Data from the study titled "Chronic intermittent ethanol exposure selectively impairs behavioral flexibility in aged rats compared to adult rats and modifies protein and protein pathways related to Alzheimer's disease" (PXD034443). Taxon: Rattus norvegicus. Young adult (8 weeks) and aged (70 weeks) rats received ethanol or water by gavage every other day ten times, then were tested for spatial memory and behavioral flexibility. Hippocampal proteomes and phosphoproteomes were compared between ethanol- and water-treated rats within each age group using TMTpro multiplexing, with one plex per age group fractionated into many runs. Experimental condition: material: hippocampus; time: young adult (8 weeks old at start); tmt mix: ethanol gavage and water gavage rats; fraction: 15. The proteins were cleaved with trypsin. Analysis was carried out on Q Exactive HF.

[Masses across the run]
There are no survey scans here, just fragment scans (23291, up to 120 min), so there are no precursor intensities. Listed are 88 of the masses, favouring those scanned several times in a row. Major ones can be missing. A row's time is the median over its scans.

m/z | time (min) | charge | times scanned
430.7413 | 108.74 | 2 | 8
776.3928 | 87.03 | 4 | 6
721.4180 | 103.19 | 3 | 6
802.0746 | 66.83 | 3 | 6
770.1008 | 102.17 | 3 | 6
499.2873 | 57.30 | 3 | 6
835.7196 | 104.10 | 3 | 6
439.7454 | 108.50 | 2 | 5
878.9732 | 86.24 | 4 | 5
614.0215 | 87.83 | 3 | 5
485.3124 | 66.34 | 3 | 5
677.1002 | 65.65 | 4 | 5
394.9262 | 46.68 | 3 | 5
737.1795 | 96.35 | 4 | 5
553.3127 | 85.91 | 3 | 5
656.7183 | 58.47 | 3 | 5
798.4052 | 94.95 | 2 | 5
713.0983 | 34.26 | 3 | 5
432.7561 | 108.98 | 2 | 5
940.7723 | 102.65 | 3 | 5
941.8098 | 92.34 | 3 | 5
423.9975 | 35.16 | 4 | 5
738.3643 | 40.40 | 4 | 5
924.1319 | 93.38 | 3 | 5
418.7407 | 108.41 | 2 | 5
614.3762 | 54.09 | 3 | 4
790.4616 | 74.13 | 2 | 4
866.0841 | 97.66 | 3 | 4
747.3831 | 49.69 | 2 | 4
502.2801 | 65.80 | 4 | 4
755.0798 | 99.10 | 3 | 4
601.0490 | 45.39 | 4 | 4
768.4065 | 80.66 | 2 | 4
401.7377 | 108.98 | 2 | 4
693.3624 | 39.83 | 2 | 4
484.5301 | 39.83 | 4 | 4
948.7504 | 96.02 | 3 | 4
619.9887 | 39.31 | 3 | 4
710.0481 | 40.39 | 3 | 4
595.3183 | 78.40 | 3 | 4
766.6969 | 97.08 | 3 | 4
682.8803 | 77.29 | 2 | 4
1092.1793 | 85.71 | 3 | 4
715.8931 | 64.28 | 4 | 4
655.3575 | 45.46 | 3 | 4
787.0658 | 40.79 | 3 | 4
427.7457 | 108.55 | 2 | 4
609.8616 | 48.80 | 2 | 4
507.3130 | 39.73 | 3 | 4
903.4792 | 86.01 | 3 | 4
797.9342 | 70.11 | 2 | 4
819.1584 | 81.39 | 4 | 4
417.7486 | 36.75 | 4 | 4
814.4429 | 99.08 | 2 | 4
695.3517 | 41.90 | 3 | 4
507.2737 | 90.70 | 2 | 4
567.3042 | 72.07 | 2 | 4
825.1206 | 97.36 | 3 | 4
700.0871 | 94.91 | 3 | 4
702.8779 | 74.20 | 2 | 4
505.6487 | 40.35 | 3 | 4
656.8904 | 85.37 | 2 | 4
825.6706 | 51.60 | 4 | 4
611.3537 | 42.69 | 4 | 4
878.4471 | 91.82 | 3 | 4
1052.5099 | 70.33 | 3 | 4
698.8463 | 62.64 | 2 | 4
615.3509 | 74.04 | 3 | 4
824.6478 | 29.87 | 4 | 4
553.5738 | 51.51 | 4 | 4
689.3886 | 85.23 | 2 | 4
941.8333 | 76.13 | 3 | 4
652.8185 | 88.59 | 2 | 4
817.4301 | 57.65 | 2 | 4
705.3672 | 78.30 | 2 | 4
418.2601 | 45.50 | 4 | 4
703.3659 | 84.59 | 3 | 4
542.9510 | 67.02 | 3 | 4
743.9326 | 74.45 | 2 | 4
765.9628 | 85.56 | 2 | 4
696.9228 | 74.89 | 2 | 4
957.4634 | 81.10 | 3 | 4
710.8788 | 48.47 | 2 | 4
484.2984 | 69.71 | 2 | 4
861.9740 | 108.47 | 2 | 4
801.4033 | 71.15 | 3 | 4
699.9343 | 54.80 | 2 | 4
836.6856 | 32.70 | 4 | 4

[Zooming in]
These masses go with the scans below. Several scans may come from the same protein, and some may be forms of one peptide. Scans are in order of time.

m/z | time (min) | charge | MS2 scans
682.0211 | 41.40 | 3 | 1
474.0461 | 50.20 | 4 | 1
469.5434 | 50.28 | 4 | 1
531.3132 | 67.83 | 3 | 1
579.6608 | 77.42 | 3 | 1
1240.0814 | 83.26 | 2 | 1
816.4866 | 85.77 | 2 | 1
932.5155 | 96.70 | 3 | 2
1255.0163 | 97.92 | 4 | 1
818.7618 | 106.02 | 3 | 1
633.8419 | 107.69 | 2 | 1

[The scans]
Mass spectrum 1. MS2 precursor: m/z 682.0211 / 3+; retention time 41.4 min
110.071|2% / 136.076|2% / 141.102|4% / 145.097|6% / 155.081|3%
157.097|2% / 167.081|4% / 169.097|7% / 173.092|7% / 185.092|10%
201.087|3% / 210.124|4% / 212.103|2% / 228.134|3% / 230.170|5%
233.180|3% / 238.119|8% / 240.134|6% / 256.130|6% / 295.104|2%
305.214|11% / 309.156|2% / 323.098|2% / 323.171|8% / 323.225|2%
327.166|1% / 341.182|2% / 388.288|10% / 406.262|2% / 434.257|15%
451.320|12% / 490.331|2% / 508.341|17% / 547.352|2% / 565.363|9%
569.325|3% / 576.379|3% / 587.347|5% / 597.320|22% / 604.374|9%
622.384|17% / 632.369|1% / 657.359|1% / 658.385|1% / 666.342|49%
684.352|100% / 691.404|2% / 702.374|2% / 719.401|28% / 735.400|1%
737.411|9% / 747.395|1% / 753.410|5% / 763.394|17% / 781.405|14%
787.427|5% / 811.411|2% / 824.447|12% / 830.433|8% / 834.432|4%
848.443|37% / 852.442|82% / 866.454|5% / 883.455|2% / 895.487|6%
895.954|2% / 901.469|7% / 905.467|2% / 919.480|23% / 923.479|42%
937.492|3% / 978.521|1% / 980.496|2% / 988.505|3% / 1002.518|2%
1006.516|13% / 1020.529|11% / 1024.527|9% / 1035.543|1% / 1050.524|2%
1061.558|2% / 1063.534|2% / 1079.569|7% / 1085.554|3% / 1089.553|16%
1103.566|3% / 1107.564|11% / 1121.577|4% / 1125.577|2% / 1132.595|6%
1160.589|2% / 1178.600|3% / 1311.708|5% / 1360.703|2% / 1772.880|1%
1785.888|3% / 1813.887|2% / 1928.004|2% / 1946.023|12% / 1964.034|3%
Leading candidate: (tmtpro)-EYSPAATTAEN(-nh3)GGGK(tmtpro) 75%; else other 25%
What each peak is:
  136.08 Y immonium
  141.10 int. PA-CO
  145.10 int. AT-CO
  155.08 int. AT-H2O
  157.10 int. SP-CO
  167.08 int. SP-H2O
  169.10 int. PA
  173.09 int. AT
  185.09 int. SP
  201.09 int. AE
  238.12 int. SPA-H2O
  240.13 int. PAA
  256.13 int. SPA
  305.21 whole tag
  327.17 int. SPAA
  341.18 int. PAAT
  406.26 a1
  434.26 b1
  451.32 y1
  490.33 y2-H2O
  508.34 y2
  547.35 y3-H2O
  565.36 y3
  569.33 a2
  597.32 b2
  604.37 y4-H2O
  622.38 y4
  666.34 b3-H2O
  684.35 b3
  702.37 y5-NH3
  719.40 y5
  753.41 a4
  763.39 b4-H2O
  781.41 b4
  824.45 a5
  830.43 y6-H2O
  834.43 b5-H2O
  848.44 y6
  852.44 b5
  895.49 a6
  901.47 y7-H2O
  905.47 b6-H2O
  919.48 y7
  923.48 b6
  1002.52 y8-H2O
  1006.52 b7-H2O
  1020.53 y8
  1024.53 b7
  1103.57 y9-H2O
  1107.56 b8-H2O
  1121.58 y9
  1125.58 b8
  1178.60 b9-H2O
  1360.70 y12

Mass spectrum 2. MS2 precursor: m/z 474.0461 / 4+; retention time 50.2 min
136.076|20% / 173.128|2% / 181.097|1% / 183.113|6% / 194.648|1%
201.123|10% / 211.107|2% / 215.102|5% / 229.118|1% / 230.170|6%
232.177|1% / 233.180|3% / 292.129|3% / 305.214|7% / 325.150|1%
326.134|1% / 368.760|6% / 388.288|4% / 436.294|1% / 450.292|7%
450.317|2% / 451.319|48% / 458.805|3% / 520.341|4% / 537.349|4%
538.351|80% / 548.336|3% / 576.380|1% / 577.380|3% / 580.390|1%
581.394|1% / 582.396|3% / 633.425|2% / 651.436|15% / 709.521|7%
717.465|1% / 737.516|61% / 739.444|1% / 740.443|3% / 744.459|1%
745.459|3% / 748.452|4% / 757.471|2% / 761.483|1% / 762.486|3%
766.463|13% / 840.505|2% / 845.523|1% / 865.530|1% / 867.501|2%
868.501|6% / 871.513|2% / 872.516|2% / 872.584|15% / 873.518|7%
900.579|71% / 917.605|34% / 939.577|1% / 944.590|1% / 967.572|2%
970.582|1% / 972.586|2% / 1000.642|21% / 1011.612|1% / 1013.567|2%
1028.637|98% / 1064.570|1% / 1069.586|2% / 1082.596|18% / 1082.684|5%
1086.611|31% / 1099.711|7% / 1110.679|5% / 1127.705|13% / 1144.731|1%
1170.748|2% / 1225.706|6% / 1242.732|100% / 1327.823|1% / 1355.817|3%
Leading candidate: (tmtpro)-K(tmtpro)YQVDLSK(tmtpro) 99%
What each peak is:
  136.08 Y immonium
  173.13 int. LS-CO
  183.11 int. LS-H2O
  201.12 int. LS
  215.10 int. VD
  229.12 int. DL
  292.13 int. YQ
  305.21 whole tag
  451.32 y1
  520.34 y2-H2O
  538.35 y2
  633.43 y3-H2O
  651.44 y3
  709.52 a1
  737.52 b1
  748.45 y4-H2O
  766.46 y4
  865.53 y5
  872.58 a2
  900.58 b2
  1000.64 a3
  1011.61 b3-NH3
  1028.64 b3
  1099.71 a4
  1110.68 b4-NH3
  1127.71 b4
  1225.71 b5-NH3
  1242.73 b5
  1327.82 a6
  1355.82 b6

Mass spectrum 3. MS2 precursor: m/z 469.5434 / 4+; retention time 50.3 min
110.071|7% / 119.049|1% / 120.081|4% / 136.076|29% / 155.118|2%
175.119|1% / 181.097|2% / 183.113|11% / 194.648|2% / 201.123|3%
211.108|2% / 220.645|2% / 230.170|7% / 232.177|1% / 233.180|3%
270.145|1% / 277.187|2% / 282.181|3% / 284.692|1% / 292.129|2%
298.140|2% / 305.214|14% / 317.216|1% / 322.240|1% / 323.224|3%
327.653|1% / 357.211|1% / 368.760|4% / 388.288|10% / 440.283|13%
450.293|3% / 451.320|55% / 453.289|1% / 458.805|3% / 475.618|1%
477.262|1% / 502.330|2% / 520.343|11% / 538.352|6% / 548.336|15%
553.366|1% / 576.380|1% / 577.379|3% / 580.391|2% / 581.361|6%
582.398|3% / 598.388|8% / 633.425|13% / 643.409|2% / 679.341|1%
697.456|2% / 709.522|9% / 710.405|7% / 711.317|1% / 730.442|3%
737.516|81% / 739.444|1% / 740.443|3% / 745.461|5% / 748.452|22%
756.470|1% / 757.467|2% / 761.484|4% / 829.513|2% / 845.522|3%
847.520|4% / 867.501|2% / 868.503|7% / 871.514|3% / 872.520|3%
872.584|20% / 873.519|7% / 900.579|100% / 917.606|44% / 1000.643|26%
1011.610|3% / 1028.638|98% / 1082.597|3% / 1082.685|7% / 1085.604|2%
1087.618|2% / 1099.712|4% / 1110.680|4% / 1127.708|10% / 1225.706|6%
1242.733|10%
Compared with scan 2, the neutral mass is about 18.01 Da lighter. The peaks in common include that scan's b1, b2, b3, b4, b5 and y1. Moved by the same mass: scan 2's y2 to 520.34, y3 to 633.43, y4 to 748.45, y5 to 847.52.
Leading candidate: (tmtpro)-K(tmtpro)YQVDLS(-h2o)K(tmtpro) 90%
What each peak is:
  136.08 Y immonium
  155.12 int. LS(-h2o)-CO
  183.11 int. LS(-h2o)
  292.13 int. YQ
  298.14 int. DLS(-h2o)
  305.21 whole tag
  317.22 y3++
  451.32 y1
  502.33 y2-H2O
  520.34 y2
  633.43 y3
  709.52 a1
  730.44 y4-H2O
  737.52 b1
  748.45 y4
  829.51 y5-H2O
  847.52 y5
  872.58 a2
  900.58 b2
  1000.64 a3
  1011.61 b3-NH3
  1028.64 b3
  1099.71 a4
  1110.68 b4-NH3
  1127.71 b4
  1225.71 b5-NH3
  1242.73 b5

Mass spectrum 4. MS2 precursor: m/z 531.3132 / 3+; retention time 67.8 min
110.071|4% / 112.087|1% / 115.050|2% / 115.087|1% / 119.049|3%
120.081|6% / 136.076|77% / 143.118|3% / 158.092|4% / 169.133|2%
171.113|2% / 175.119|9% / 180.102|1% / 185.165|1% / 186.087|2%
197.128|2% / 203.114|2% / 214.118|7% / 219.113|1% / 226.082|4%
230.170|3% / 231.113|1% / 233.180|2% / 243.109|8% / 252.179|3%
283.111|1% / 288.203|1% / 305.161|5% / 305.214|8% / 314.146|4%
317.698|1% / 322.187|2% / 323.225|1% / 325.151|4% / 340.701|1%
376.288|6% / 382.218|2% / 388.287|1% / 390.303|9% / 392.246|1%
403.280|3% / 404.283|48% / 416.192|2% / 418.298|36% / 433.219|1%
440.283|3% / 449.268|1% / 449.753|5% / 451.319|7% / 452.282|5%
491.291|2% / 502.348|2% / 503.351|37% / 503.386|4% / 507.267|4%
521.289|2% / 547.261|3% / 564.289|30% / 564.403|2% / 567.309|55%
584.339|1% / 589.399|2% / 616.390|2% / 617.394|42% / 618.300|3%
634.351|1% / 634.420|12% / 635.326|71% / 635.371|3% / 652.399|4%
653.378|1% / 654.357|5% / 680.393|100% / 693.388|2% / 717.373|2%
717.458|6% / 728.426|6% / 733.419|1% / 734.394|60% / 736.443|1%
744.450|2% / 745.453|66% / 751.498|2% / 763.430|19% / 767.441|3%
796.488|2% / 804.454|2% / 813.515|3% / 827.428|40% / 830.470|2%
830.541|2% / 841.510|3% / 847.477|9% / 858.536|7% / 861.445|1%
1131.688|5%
Leading candidate: (tmtpro)-VVNQLVAGGQFR 99%
What each peak is:
  112.09 R-NH3 immonium
  115.05 int. GG
  120.08 F immonium
  143.12 int. VA-CO
  158.09 y1-NH3
  171.11 int. VA
  175.12 y1
  186.09 int. GQ
  214.12 int. VN
  243.11 int. NQ
  305.16 y2-NH3
  305.21 whole tag
  314.15 int. AGGQ
  322.19 y2
  376.29 a1
  404.28 b1
  433.22 y3-NH3
  503.35 b2
  507.27 y4
  547.26 y5-NH3
  564.29 y5
  589.40 a3
  617.39 b3
  618.30 y6-NH3
  635.33 y6
  717.37 y7-NH3
  717.46 a4
  728.43 b4-NH3
  734.39 y7
  745.45 b4
  830.54 a5
  841.51 b5-NH3
  847.48 y8
  858.54 b5

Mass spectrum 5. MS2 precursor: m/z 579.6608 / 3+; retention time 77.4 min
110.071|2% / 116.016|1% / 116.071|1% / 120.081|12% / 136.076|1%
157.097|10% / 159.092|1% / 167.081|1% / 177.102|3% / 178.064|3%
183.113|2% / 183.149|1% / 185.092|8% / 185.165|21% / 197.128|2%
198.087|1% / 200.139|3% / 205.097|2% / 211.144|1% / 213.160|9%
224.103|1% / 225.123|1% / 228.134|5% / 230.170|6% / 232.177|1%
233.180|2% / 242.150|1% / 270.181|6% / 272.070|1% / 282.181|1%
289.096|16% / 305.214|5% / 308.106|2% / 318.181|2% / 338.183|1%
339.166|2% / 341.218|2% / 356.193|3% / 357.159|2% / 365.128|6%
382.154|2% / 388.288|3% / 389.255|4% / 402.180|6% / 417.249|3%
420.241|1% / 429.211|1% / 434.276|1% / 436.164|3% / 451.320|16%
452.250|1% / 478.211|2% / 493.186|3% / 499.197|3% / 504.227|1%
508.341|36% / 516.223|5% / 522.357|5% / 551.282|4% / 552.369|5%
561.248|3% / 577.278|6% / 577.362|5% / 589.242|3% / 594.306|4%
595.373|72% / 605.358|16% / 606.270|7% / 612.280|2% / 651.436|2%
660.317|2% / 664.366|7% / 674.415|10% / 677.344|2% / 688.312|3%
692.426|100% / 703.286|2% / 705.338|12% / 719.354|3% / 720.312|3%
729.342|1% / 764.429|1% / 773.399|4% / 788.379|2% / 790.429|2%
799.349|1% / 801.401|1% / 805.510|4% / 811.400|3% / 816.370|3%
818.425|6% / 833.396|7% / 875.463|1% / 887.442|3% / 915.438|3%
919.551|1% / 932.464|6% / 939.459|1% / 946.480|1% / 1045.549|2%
Leading candidate: VLGFC(cam)QLNLPSGK(tmtpro) 99%
What each peak is:
  120.08 F immonium
  157.10 int. PS-CO
  167.08 int. PS-H2O
  177.10 int. GF-CO
  183.15 int. LP-CO
  185.09 int. PS
  185.17 a2
  200.14 int. LN-CO
  205.10 int. GF
  211.14 int. LP
  213.16 b2
  228.13 int. LN
  242.15 int. QL
  270.18 b3
  289.10 int. C(cam)Q
  305.21 whole tag
  308.11 int. FC(cam)
  318.18 int. LGF
  341.22 int. LNL
  356.19 int. QLN
  365.13 int. GFC(cam)
  389.26 a4
  402.18 int. C(cam)QL
  417.25 b4
  436.16 int. FC(cam)Q
  451.32 y1
  478.21 int. LGFC(cam)
  493.19 int. GFC(cam)Q
  508.34 y2
  516.22 int. C(cam)QLN
  577.28 b5
  577.36 y3-H2O
  595.37 y3
  674.42 y4-H2O
  677.34 a6
  688.31 b6-NH3
  692.43 y4
  705.34 b6
  790.43 a7
  801.40 b7-NH3
  805.51 y5
  818.43 b7
  915.44 b8-NH3
  919.55 y6
  932.46 b8
  1045.55 b9

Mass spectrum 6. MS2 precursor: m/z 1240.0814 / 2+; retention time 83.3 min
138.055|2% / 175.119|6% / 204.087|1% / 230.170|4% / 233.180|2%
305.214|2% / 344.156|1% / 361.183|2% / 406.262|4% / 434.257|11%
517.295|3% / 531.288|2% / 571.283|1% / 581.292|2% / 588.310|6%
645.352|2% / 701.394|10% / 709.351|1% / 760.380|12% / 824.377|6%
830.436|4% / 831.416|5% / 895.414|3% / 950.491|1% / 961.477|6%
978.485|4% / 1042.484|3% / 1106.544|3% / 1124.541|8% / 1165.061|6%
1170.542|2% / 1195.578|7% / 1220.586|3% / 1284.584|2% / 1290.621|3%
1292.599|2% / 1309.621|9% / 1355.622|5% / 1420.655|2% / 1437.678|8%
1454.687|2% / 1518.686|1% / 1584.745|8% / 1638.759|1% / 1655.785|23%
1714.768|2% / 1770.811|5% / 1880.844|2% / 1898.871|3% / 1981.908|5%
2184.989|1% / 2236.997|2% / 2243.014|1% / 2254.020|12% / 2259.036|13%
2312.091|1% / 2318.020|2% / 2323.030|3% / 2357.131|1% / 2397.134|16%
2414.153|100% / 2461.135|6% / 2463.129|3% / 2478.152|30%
Leading candidate: (tmtpro)-EM(ox)QDAFQNAYMELGGLGER 99%
What each peak is:
  175.12 y1
  305.21 whole tag
  344.16 y3-NH3
  361.18 y3
  406.26 a1
  434.26 b1
  517.30 b2-CH4SO
  531.29 y5
  571.28 y6-NH3
  581.29 b2
  588.31 y6
  645.35 b3-CH4SO
  701.39 y7
  709.35 b3
  760.38 b4-CH4SO
  824.38 b4
  830.44 y8
  831.42 b5-CH4SO
  895.41 b5
  961.48 y9
  978.49 b6-CH4SO
  1042.48 b6
  1106.54 b7-CH4SO
  1124.54 y10
  1170.54 b7
  1195.58 y11
  1220.59 b8-CH4SO
  1284.58 b8
  1292.60 y12-NH3
  1309.62 y12
  1355.62 b9
  1420.66 y13-NH3
  1437.68 y13
  1454.69 b10-CH4SO
  1518.69 b10
  1584.75 y14
  1638.76 y15-NH3
  1655.79 y15
  1714.77 b12-CH4SO
  1770.81 y16
  1880.84 y17-H2O
  1898.87 y17
  1981.91 y18-CH4SO

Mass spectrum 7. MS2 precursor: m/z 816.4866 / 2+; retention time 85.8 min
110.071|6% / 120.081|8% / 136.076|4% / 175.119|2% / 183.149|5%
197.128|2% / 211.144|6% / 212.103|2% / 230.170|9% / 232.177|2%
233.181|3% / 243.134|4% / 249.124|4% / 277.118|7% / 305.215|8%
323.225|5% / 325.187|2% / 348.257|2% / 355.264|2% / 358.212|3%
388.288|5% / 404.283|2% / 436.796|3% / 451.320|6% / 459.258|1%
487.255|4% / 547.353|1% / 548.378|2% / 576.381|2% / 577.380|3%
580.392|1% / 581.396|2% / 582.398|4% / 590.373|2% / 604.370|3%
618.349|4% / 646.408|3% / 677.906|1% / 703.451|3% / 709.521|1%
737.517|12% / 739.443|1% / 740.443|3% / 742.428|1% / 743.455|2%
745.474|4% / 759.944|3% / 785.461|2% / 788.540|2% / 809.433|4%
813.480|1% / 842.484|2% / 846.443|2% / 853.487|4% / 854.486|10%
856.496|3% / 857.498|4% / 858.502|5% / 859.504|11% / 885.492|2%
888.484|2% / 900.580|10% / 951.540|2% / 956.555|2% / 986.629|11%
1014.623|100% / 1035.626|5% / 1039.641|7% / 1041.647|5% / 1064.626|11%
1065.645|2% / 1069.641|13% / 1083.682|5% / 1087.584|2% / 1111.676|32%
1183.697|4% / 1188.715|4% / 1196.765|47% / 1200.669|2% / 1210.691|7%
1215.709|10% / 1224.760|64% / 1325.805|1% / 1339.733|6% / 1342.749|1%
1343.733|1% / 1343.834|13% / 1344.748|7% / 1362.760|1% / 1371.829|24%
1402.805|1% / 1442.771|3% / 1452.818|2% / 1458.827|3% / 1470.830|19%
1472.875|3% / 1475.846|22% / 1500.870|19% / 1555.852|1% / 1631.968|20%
Leading candidate: (tmtpro)-K(tmtpro)YNPLFEL 99%
What each peak is:
  120.08 F immonium
  136.08 Y immonium
  183.15 int. PL-CO
  211.14 int. PL
  212.10 int. NP
  243.13 y2-H2O
  249.12 int. FE-CO
  277.12 int. FE
  305.22 whole tag
  325.19 int. NPL
  358.21 int. PLF
  487.26 int. PLFE
  604.37 b5-NH3++
  618.35 y5
  677.91 b6-NH3++
  709.52 a1
  737.52 b1
  742.43 b7-NH3++
  900.58 b2
  986.63 a3
  1014.62 b3
  1083.68 a4
  1111.68 b4
  1196.77 a5
  1224.76 b5
  1343.83 a6
  1371.83 b6
  1472.88 a7
  1500.87 b7
  1631.97 precursor

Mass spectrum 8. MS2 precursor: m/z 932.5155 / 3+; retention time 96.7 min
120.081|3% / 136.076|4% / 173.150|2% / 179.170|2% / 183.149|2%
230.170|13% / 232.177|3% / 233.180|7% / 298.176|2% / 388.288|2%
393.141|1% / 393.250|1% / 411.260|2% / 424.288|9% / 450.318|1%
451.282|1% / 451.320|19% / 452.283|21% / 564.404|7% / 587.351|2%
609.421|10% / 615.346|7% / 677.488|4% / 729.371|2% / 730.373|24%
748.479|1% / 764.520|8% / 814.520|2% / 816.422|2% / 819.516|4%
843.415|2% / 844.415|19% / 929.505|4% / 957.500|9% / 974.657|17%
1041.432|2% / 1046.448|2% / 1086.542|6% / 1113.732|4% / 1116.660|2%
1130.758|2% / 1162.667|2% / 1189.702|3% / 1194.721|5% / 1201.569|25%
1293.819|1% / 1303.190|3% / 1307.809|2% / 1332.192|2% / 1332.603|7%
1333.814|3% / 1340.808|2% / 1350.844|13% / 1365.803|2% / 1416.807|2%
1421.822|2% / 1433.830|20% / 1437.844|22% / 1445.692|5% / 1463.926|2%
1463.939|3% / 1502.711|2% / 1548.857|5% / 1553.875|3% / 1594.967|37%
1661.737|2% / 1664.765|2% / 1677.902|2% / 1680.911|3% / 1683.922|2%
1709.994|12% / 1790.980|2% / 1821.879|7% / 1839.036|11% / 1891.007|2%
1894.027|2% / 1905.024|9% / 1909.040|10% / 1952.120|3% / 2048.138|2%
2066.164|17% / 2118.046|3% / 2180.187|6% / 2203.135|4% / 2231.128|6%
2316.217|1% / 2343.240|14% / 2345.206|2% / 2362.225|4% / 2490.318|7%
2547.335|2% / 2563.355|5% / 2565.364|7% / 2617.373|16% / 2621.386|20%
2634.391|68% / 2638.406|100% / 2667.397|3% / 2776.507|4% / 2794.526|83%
Leading candidate: (tmtpro)-FYDNIEDMIGYRPLSLIK(tmtpro) 99%
What each peak is:
  120.08 F immonium
  136.08 Y immonium
  298.18 int. PLS
  393.14 int. YDN
  411.26 int. PLSL
  424.29 a1
  451.32 y1
  452.28 b1
  564.40 y2
  587.35 a2
  615.35 b2
  677.49 y3
  730.37 b3
  764.52 y4
  816.42 a4
  844.42 b4
  929.51 a5
  957.50 b5
  974.66 y6
  1086.54 b6
  1113.73 y7-NH3
  1130.76 y7
  1201.57 b7
  1293.82 y8
  1332.60 b8
  1333.81 y9-NH3
  1350.84 y9
  1445.69 b9
  1463.93 y10
  1502.71 b10
  1594.97 y11
  1709.99 y12
  1821.88 b12
  1839.04 y13
  1952.12 y14
  2048.14 y15-H2O
  2066.16 y15
  2345.21 b17

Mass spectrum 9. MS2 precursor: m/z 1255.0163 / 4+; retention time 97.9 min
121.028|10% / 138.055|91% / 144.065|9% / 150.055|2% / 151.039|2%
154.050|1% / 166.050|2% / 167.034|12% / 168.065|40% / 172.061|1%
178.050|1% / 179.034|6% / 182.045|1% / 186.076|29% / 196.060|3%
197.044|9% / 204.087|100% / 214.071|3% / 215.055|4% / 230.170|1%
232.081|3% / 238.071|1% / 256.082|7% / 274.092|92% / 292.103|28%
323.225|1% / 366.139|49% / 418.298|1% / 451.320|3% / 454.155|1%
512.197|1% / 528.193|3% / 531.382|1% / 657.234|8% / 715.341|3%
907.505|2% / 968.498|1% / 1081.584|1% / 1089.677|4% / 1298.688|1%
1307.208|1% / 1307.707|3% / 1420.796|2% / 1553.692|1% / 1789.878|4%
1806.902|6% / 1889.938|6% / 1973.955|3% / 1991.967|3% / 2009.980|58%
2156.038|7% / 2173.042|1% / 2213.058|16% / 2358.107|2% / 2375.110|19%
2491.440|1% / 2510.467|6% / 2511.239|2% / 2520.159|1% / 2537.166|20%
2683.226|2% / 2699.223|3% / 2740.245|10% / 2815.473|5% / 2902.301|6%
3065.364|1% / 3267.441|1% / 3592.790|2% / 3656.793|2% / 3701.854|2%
Leading candidate: no confident match

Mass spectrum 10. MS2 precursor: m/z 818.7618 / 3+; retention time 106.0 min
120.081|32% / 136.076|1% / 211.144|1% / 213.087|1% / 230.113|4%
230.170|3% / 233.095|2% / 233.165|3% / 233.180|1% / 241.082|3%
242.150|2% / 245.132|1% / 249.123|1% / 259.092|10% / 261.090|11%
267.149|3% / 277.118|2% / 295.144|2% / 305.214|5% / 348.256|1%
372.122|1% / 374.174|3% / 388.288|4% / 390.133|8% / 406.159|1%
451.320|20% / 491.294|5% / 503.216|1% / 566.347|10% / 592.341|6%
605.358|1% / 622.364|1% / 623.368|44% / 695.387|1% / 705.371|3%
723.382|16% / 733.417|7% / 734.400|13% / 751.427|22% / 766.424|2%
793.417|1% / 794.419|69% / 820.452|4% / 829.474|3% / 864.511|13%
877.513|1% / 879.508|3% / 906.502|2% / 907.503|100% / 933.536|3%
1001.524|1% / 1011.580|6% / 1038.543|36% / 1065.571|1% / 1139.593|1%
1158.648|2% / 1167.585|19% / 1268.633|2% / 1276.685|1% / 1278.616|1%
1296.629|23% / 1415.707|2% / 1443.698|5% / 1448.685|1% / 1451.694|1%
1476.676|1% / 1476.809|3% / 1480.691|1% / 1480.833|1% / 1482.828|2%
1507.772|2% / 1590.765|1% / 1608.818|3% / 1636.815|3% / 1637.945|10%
Leading candidate: (tmtpro)-WTMALMEEFFLQGDK(tmtpro) 99%
What each peak is:
  120.08 F immonium
  233.10 int. TM
  241.08 int. EE-H2O
  242.15 int. LQ
  245.13 int. LM
  249.12 int. EF-CO
  259.09 int. EE
  261.09 int. ME
  267.15 int. FF-CO
  277.12 int. EF
  295.14 int. FF
  305.21 whole tag
  372.12 int. MEE-H2O
  374.17 int. LME
  390.13 int. MEE
  406.16 int. EEF
  451.32 y1
  491.29 b1
  503.22 int. LMEE
  566.35 y2
  592.34 b2
  605.36 y3-H2O
  623.37 y3
  695.39 a3
  705.37 b3-H2O
  723.38 b3
  733.42 y4-H2O
  734.40 y4-NH3
  751.43 y4
  766.42 a4
  794.42 b4
  864.51 y5
  879.51 a5
  907.50 b5
  1011.58 y6
  1038.54 b6
  1139.59 a7
  1158.65 y7
  1167.59 b7
  1268.63 a8
  1278.62 b8-H2O
  1296.63 b8
  1415.71 a9
  1443.70 b9
  1590.77 b10

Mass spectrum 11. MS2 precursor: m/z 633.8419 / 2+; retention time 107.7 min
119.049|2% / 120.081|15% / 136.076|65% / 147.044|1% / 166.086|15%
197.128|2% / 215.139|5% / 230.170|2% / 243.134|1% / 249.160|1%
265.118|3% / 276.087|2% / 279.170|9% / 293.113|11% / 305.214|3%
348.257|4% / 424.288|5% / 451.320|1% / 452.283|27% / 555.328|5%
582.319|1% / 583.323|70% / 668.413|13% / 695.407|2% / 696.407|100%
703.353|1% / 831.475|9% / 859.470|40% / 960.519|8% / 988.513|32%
Leading candidate: (tmtpro)-FMIYELF 99%
What each peak is:
  120.08 F immonium
  136.08 Y immonium
  166.09 y1
  215.14 int. EL-CO
  243.13 int. EL
  265.12 int. YE-CO
  279.17 y2
  293.11 int. YE
  305.21 whole tag
  424.29 a1
  452.28 b1
  555.33 a2
  583.32 b2
  668.41 a3
  696.41 b3
  831.48 a4
  859.47 b4
  960.52 a5
  988.51 b5

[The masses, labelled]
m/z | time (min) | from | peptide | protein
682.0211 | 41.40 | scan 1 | (tmtpro)-EYSPAATTAEN(-nh3)GGGK(tmtpro) (uncertain) | Atp1a2, if the peptide is right
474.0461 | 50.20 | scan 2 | (tmtpro)-K(tmtpro)YQVDLSK(tmtpro) | Atp1a2
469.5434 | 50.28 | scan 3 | (tmtpro)-K(tmtpro)YQVDLS(-h2o)K(tmtpro) | Atp1a2
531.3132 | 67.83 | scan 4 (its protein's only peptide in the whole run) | (tmtpro)-VVNQLVAGGQFR | Syp (rests on one peptide)
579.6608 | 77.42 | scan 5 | VLGFC(cam)QLNLPSGK(tmtpro) | Atp1a2
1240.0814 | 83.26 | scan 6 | (tmtpro)-EM(ox)QDAFQNAYMELGGLGER | Atp1a2
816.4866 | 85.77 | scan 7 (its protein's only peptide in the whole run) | (tmtpro)-K(tmtpro)YNPLFEL | Bltp3a (rests on one peptide)
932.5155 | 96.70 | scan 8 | (tmtpro)-FYDNIEDMIGYRPLSLIK(tmtpro) | Slc6a11
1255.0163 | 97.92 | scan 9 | no label | -
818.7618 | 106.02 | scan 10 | (tmtpro)-WTMALMEEFFLQGDK(tmtpro) | Pde1a
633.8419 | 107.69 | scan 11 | (tmtpro)-FMIYELF | Pde1a

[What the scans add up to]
- Scans 2, 3, 5 and 6: 3 peptides of Sodium/potassium-transporting ATPase subunit alpha-2 (Atp1a2, P06686). These scans cover residues 52-59 and 530-561 of its 1020 residues. Scan 1 may belong here too.
- Scans 10 and 11: 2 peptides of Phosphodiesterase (Pde1a, A0A8I5Y792). These scans cover residues 201-207 and 403-417 of its 565 residues.